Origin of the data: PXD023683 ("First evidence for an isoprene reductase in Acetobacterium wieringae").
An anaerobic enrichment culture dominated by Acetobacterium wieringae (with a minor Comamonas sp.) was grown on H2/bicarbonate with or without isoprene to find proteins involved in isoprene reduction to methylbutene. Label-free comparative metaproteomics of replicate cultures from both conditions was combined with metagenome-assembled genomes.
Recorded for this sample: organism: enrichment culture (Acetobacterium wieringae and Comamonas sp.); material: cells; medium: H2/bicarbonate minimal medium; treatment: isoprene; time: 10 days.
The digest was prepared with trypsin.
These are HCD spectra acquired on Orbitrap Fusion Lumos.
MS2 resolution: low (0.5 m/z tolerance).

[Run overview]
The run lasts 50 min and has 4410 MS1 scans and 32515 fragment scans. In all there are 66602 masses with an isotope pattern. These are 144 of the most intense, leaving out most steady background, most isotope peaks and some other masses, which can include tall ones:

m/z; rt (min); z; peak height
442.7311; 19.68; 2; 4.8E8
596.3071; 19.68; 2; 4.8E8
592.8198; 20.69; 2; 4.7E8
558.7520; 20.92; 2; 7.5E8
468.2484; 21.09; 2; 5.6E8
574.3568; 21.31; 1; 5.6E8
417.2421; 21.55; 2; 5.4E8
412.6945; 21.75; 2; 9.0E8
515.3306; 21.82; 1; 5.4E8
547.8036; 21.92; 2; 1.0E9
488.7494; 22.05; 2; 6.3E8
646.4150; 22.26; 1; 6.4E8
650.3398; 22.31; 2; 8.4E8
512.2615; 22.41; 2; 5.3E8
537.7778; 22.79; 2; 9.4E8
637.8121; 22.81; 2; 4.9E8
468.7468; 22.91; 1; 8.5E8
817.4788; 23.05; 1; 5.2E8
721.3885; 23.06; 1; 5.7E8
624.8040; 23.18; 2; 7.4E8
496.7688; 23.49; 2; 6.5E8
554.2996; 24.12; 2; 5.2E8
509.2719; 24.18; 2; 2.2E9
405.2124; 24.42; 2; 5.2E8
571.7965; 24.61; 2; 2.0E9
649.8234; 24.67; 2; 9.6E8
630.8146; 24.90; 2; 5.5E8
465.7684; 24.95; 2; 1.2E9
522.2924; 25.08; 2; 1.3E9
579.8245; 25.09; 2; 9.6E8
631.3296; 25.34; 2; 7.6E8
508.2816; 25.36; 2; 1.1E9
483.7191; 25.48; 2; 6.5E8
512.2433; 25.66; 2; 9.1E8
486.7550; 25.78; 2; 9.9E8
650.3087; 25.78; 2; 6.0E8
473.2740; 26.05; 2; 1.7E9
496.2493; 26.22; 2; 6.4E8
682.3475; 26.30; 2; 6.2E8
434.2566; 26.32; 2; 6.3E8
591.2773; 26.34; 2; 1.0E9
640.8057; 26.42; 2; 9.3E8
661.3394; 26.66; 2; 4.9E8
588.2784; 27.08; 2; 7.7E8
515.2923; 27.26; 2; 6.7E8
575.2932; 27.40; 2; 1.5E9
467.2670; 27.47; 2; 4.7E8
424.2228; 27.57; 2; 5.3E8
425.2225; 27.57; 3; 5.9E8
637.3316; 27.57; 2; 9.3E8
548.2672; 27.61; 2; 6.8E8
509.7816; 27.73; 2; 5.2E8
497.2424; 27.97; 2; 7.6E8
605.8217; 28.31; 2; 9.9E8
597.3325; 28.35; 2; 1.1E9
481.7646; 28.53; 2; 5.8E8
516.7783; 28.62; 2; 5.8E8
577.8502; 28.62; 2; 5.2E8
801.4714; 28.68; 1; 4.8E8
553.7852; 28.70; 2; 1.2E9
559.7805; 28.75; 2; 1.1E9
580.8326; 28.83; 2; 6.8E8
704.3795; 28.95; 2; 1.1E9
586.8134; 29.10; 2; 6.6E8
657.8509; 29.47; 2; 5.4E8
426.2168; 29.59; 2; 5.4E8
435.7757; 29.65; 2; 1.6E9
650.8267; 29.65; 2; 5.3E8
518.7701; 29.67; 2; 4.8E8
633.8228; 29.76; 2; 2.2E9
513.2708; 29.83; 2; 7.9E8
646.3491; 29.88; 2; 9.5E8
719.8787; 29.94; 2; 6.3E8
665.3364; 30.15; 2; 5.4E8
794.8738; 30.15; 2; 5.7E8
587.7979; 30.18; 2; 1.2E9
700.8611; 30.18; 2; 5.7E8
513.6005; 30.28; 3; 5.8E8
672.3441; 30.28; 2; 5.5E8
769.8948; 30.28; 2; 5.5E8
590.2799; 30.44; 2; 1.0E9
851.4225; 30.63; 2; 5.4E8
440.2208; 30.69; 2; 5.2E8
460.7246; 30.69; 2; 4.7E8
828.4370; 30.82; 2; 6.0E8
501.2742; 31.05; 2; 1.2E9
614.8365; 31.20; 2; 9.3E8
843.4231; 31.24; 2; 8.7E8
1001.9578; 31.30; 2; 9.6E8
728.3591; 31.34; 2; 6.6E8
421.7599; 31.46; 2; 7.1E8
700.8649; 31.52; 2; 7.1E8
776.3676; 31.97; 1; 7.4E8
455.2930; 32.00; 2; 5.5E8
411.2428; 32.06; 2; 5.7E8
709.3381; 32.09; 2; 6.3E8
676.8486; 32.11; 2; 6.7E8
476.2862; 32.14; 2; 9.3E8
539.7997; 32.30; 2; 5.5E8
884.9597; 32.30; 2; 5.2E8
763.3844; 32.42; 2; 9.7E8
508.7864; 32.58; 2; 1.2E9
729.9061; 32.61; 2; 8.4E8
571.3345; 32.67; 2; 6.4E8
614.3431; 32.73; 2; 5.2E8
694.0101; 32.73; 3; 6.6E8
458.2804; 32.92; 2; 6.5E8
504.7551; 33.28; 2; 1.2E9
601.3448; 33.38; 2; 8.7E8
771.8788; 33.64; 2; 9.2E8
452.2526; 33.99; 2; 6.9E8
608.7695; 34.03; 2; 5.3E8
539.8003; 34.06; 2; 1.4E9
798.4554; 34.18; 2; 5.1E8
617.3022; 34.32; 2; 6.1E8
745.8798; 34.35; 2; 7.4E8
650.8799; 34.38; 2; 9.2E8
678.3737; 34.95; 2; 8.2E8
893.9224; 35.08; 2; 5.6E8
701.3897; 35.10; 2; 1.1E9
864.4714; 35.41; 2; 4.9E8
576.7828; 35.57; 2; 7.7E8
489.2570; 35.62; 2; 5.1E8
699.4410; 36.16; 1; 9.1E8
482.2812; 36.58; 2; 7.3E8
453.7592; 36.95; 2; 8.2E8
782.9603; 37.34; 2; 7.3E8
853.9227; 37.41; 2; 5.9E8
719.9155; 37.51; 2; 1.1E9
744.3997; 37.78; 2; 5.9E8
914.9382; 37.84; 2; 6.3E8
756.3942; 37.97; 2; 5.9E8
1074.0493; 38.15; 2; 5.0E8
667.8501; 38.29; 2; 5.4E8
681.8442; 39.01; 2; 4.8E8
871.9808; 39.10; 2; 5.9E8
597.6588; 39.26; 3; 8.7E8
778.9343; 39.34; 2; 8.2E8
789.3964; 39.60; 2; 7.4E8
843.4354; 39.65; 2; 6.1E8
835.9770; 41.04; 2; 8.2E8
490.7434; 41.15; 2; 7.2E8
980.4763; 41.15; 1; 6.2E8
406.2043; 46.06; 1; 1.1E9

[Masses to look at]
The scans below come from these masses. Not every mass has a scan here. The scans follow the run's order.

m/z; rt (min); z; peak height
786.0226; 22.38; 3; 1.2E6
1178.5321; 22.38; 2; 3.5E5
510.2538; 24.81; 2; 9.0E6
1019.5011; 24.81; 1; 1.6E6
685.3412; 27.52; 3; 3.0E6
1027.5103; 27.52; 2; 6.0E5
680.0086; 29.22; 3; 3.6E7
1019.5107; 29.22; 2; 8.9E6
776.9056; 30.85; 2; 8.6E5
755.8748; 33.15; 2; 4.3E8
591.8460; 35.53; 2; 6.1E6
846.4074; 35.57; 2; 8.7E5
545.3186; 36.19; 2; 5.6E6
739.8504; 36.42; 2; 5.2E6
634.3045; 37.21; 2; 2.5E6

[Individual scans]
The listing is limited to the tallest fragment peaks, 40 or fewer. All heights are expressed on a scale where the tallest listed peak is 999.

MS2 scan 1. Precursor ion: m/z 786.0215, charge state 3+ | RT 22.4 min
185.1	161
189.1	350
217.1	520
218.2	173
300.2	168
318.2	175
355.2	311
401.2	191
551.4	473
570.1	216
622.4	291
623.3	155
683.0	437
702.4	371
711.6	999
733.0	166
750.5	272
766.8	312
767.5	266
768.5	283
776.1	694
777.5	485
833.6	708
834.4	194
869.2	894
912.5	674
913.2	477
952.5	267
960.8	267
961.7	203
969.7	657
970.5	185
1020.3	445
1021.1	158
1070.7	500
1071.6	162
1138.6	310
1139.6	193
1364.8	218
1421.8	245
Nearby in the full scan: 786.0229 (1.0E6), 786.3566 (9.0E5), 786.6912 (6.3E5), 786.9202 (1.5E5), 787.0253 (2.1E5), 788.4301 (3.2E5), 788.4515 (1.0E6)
ID: SETTNSADEGPEGESDKAPVHAK (prob. 99%)
Assigned peaks: [(189.1, "a2+"), (217.1, "b2+"), (218.2, "y2+"), (300.2, "b3-H2O+"), (318.2, "b3+"), (355.2, "y3+"), (401.2, "b4-H2O+"), (551.4, "y5+"), (570.1, "y11++"), (622.4, "y6+"), (623.3, "y6+ M+1"), (683.0, "y13++"), (711.6, "y14++"), (750.5, "y7+"), (776.1, "y15++"), (833.6, "y16++"), (869.2, "y17++"), (912.5, "y18++"), (952.5, "y9+"), (969.7, "y19++"), (1020.3, "y20++"), (1070.7, "y21++"), (1138.6, "y11+"), (1139.6, "y11+ M+1"), (1364.8, "y13+"), (1421.8, "y14+")]

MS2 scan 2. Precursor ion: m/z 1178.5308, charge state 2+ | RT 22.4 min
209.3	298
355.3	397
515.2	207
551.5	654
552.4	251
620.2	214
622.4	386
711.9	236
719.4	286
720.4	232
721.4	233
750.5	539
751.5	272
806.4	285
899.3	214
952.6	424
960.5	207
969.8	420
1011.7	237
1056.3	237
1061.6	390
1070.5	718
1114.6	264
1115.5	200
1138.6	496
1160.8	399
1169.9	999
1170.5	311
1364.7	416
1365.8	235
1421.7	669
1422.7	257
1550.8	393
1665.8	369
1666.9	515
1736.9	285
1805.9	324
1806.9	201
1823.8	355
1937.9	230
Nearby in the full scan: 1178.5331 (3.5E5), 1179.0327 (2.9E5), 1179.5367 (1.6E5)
The same neutral mass as scan 1, in a different charge state and at about the same time. Shared peaks include that scan's y6+, y7+, y9+, y11+, y13+, y14+, y19++ and y21++.
ID: SETTNSADEGPEGESDKAPVHAK (prob. 99%)
Assigned peaks: [(355.3, "y3+"), (515.2, "b5-H2O+"), (551.5, "y5+"), (552.4, "y5+ M+1"), (620.2, "b6+"), (622.4, "y6+"), (750.5, "y7+"), (751.5, "y7+ M+1"), (806.4, "b8+"), (952.6, "y9+"), (960.5, "y19-H2O++"), (969.8, "y19++"), (1070.5, "y21++"), (1138.6, "y11+"), (1169.9, "precursor-H2O++"), (1364.7, "y13+"), (1365.8, "y13+ M+1"), (1421.7, "y14+"), (1422.7, "y14+ M+1"), (1550.8, "y15+"), (1665.8, "y16+"), (1736.9, "y17+"), (1805.9, "b18+"), (1823.8, "y18+"), (1937.9, "y19+")]

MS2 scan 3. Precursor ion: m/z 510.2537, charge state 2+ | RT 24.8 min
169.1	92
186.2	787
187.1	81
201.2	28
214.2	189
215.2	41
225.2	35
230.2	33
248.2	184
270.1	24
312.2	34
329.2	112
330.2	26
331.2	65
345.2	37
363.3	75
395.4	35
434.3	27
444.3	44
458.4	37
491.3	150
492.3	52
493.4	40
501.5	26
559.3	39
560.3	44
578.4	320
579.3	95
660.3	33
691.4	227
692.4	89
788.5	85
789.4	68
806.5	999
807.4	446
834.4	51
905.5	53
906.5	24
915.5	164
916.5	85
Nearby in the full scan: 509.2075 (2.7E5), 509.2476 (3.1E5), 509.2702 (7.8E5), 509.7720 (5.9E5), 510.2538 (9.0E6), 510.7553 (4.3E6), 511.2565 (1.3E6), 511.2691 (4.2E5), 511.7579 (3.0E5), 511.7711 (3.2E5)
ID: NVDLSGADTK (prob. 99%)
Assigned peaks: [(186.2, "a2+"), (214.2, "b2+"), (230.2, "y2-H2O+"), (248.2, "y2+"), (312.2, "b3-NH3+"), (329.2, "b3+"), (345.2, "y3-H2O+"), (363.3, "y3+"), (434.3, "y4+"), (444.3, "y9-H2O++"), (491.3, "y5+"), (492.3, "y5+ M+1"), (560.3, "y6-H2O+"), (578.4, "y6+"), (579.3, "y6+ M+1"), (691.4, "y7+"), (692.4, "y7+ M+1"), (788.5, "y8-H2O+"), (806.5, "y8+"), (807.4, "y8+ M+1"), (905.5, "y9+"), (906.5, "y9+ M+1")]

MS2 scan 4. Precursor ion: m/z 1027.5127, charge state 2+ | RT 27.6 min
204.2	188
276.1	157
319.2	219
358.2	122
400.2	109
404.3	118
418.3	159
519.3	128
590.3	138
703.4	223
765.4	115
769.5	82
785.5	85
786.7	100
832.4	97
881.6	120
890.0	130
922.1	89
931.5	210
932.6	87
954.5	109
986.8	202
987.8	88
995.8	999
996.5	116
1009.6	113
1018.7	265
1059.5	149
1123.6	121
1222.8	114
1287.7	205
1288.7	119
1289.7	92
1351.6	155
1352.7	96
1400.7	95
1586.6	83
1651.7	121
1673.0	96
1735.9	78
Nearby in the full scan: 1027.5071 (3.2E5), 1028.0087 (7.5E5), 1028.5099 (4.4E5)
ID: FKQDAIEVKDDTM(ox)VVDGK (prob. 99%)
Assigned peaks: [(204.2, "y2+"), (276.1, "b2+"), (319.2, "y3+"), (400.2, "y4-H2O+"), (404.3, "b3+"), (418.3, "y4+"), (519.3, "b4+"), (590.3, "b5+"), (703.4, "b6+"), (765.4, "y7+"), (769.5, "b13++"), (832.4, "b7+"), (890.0, "y16++"), (931.5, "b8+"), (932.6, "b8+ M+1"), (1018.7, "precursor-H2O++"), (1059.5, "b9+"), (1123.6, "y10+"), (1222.8, "y11+"), (1351.6, "y12+"), (1352.7, "y12+ M+1"), (1735.9, "b15+")]

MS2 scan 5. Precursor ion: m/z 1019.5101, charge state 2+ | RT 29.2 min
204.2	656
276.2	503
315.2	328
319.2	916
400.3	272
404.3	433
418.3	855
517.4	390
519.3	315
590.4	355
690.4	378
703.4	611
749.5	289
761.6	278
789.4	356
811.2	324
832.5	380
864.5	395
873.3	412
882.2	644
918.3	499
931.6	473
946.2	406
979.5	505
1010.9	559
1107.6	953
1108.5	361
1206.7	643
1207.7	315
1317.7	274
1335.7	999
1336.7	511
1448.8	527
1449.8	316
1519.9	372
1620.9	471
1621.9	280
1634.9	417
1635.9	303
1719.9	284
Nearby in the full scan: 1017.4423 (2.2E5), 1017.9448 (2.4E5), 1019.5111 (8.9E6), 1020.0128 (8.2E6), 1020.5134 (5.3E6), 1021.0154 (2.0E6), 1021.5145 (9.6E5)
Relative to scan 4, the neutral mass is about 16.01 Da lighter. Recurring here: that scan's b4+, b5+, b6+, b7+, b8+, y2+, y3+ and y4+. Shifted by that mass, divided by the ion's charge: scan 4's b13++ to 761.6, b15+ to 1719.9, y7+ to 749.5, y10+ to 1107.6, y11+ to 1206.7.
ID: FKQDAIEVKDDTMVVDGK (prob. 99%)
Assigned peaks: [(204.2, "y2+"), (276.2, "b2+"), (319.2, "y3+"), (400.3, "y4-H2O+"), (404.3, "b3+"), (418.3, "y4+"), (517.4, "y5+"), (519.3, "b4+"), (590.4, "b5+"), (703.4, "b6+"), (749.5, "y7+"), (761.6, "b13++"), (811.2, "b14++"), (832.5, "b7+"), (864.5, "y8+"), (882.2, "y16++"), (931.6, "b8+"), (946.2, "y17++"), (979.5, "y9+"), (1010.9, "precursor-H2O++"), (1107.6, "y10+"), (1108.5, "y10+ M+1"), (1206.7, "y11+"), (1207.7, "y11+ M+1"), (1317.7, "y12-H2O+"), (1335.7, "y12+"), (1336.7, "y12+ M+1"), (1448.8, "y13+"), (1449.8, "y13+ M+1"), (1519.9, "y14+"), (1620.9, "b14+"), (1621.9, "b14+ M+1"), (1634.9, "y15+"), (1635.9, "y15+ M+1"), (1719.9, "b15+")]

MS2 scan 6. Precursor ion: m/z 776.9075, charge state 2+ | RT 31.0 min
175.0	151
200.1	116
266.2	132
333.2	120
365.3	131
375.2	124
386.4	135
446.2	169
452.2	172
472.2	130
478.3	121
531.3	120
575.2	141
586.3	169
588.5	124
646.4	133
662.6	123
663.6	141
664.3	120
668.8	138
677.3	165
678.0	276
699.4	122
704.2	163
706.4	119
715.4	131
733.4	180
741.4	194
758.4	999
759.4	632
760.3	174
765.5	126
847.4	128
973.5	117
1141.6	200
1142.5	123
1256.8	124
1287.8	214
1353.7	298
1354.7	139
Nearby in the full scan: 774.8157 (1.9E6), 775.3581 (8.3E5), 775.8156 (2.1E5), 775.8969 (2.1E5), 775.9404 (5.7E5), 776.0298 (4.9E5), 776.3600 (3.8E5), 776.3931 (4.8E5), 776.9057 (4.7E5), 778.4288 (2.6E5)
ID: HQVDIIAIGN(deam)GTASR (prob. 75%); other (prob. 25%)
Assigned peaks: [(266.2, "b2+"), (333.2, "y3+"), (365.3, "b3+"), (452.2, "a4+"), (646.4, "b13++ or y7-NH3+"), (699.4, "y14-H2O++"), (706.4, "b6+"), (758.4, "y8-H2O+"), (759.4, "y8-H2O+ M+1"), (847.4, "y9+"), (1287.8, "y13+")]

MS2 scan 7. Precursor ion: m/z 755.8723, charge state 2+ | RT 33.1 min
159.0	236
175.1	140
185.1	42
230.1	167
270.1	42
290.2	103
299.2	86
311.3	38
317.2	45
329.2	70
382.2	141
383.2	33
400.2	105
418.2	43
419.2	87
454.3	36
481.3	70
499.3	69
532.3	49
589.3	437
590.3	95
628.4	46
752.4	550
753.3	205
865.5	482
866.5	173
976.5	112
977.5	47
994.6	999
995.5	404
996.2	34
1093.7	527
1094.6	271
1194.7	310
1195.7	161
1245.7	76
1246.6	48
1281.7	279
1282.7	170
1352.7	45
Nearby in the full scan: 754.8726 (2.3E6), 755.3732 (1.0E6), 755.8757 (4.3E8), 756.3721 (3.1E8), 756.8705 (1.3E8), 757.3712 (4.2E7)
ID: TGASTVELYGLEDR (prob. 99%)
Assigned peaks: [(159.0, "b2+"), (175.1, "y1+"), (230.1, "b3+"), (290.2, "y2+"), (299.2, "b4-H2O+"), (317.2, "b4+"), (400.2, "b5-H2O+"), (418.2, "b5+"), (419.2, "y3+"), (499.3, "b6-H2O+"), (532.3, "y4+"), (589.3, "y5+"), (590.3, "y5+ M+1"), (628.4, "b7-H2O+"), (752.4, "y6+"), (753.3, "y6+ M+1"), (865.5, "y7+"), (866.5, "y7+ M+1"), (976.5, "y8-H2O+"), (994.6, "y8+"), (995.5, "y8+ M+1"), (1093.7, "y9+"), (1094.6, "y9+ M+1"), (1194.7, "y10+"), (1195.7, "y10+ M+1"), (1281.7, "y11+"), (1282.7, "y11+ M+1"), (1352.7, "y12+")]

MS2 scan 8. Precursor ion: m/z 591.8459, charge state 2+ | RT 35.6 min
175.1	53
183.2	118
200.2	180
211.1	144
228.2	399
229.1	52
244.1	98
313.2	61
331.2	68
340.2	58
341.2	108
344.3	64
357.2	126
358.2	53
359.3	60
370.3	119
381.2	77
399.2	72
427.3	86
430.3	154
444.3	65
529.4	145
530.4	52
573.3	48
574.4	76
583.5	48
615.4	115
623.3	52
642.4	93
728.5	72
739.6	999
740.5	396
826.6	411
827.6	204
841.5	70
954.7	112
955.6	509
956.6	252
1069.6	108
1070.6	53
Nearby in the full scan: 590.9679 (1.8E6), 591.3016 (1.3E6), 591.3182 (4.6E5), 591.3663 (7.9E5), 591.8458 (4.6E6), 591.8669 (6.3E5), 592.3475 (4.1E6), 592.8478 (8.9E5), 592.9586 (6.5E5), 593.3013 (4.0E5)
ID: LNESPLVALAR (prob. 99%)
Assigned peaks: [(175.1, "y1+"), (200.2, "a2+"), (211.1, "b2-NH3+"), (228.2, "b2+"), (340.2, "b3-NH3+"), (341.2, "y3-H2O+"), (357.2, "b3+"), (359.3, "y3+"), (370.3, "y7++"), (427.3, "b4-NH3+"), (430.3, "y4+"), (444.3, "b4+"), (529.4, "y5+"), (530.4, "y5+ M+1"), (642.4, "y6+"), (739.6, "y7+"), (740.5, "y7+ M+1"), (826.6, "y8+"), (827.6, "y8+ M+1"), (955.6, "y9+"), (956.6, "y9+ M+1"), (1069.6, "y10+"), (1070.6, "y10+ M+1")]

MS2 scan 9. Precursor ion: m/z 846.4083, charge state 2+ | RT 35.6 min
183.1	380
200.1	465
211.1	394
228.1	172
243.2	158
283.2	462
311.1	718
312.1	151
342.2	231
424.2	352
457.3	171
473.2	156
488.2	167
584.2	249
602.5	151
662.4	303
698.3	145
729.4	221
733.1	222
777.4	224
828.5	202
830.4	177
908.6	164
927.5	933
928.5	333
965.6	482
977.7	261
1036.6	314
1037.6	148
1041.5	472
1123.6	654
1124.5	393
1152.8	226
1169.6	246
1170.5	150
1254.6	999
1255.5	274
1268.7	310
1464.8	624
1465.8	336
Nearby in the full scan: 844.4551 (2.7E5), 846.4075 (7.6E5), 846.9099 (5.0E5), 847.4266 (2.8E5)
ID: NIPIMSAGMDTVTEGR (prob. 99%)
Assigned peaks: [(211.1, "b2-NH3+"), (228.1, "b2+"), (662.4, "y6+"), (733.1, "y14++"), (777.4, "y7+"), (908.6, "y8+"), (965.6, "y9+"), (1036.6, "y10+"), (1037.6, "y10+ M+1"), (1123.6, "y11+"), (1124.5, "y11+ M+1"), (1254.6, "y12+"), (1255.5, "y12+ M+1"), (1464.8, "y14+"), (1465.8, "y14+ M+1")]

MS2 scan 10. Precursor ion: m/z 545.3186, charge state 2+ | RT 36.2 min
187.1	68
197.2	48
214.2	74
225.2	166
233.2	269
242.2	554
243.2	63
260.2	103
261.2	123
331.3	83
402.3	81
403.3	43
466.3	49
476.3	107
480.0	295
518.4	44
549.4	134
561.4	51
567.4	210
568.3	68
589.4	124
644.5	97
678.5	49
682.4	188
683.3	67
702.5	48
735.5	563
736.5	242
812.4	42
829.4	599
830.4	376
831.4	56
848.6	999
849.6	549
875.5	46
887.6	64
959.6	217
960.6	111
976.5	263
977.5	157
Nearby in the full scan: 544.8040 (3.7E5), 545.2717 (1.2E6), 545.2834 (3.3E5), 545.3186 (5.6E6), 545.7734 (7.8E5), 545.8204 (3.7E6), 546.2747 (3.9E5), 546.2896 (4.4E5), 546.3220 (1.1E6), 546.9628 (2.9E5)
ID: IQIGEFAALK (prob. 99%)
Assigned peaks: [(214.2, "a2+"), (225.2, "b2-NH3+"), (242.2, "b2+"), (260.2, "y2+"), (331.3, "y3+"), (402.3, "y4+"), (480.0, "y9-H2O++"), (549.4, "y5+"), (678.5, "y6+"), (735.5, "y7+"), (736.5, "y7+ M+1"), (812.4, "b8-H2O+"), (848.6, "y8+"), (849.6, "y8+ M+1"), (959.6, "y9-NH3+"), (960.6, "y9-NH3+ M+1"), (976.5, "y9+"), (977.5, "y9+ M+1")]

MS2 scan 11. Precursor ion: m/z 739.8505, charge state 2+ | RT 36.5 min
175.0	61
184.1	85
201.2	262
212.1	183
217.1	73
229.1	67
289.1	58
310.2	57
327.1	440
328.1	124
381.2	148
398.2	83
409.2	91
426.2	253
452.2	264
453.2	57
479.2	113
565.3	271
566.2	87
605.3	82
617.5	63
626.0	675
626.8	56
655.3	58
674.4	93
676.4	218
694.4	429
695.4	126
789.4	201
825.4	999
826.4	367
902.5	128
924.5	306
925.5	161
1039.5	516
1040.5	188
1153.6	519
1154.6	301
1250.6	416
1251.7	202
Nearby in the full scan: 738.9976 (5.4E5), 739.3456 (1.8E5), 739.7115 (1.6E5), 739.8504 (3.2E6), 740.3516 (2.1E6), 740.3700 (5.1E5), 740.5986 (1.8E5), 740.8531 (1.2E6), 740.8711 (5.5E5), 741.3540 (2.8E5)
ID: DLPNDVMEIYNR (prob. 99%)
Assigned peaks: [(175.0, "y1+"), (201.2, "a2+"), (212.1, "b2-NH3+"), (229.1, "b2+"), (289.1, "y2+"), (452.2, "y3+"), (453.2, "y3+ M+1"), (565.3, "y4+"), (566.2, "y4+ M+1"), (626.0, "y10++"), (676.4, "y5-H2O+"), (694.4, "y5+"), (695.4, "y5+ M+1"), (825.4, "y6+"), (826.4, "y6+ M+1"), (924.5, "y7+"), (925.5, "y7+ M+1"), (1039.5, "y8+"), (1040.5, "y8+ M+1"), (1153.6, "y9+"), (1154.6, "y9+ M+1"), (1250.6, "y10+"), (1251.7, "y10+ M+1")]

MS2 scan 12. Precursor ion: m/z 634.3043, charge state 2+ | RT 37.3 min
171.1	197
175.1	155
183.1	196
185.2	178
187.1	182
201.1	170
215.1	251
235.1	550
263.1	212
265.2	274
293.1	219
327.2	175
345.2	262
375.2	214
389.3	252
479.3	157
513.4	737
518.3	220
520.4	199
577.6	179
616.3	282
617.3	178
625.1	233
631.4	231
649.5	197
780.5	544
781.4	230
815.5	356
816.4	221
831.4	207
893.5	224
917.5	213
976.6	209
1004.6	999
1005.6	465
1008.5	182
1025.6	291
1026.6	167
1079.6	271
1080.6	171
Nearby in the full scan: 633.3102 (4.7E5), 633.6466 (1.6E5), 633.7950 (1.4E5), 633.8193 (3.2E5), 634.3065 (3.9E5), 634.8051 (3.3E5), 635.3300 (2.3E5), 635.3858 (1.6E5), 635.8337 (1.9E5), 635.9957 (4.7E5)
ID: TSADIMEMITR (prob. 99%)
Assigned peaks: [(171.1, "b2-H2O+"), (175.1, "y1+"), (375.2, "b4+"), (389.3, "y3+"), (520.4, "y4+"), (631.4, "y5-H2O+"), (649.5, "y5+"), (780.5, "y6+"), (781.4, "y6+ M+1"), (893.5, "y7+"), (1008.5, "y8+"), (1079.6, "y9+"), (1080.6, "y9+ M+1")]

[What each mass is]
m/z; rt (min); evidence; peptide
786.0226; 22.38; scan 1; SETTNSADEGPEGESDKAPVHAK
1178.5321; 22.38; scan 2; SETTNSADEGPEGESDKAPVHAK
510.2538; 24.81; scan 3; NVDLSGADTK
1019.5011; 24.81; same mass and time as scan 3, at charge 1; NVDLSGADTK
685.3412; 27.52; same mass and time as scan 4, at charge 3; FKQDAIEVKDDTM(ox)VVDGK
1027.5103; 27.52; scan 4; FKQDAIEVKDDTM(ox)VVDGK
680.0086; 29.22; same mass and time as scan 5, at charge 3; FKQDAIEVKDDTMVVDGK
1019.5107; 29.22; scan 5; FKQDAIEVKDDTMVVDGK
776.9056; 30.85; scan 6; HQVDIIAIGN(deam)GTASR (uncertain)
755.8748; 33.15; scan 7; TGASTVELYGLEDR
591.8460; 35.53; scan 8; LNESPLVALAR
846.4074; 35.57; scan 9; NIPIMSAGMDTVTEGR
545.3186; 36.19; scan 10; IQIGEFAALK
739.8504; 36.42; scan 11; DLPNDVMEIYNR
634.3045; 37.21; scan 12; TSADIMEMITR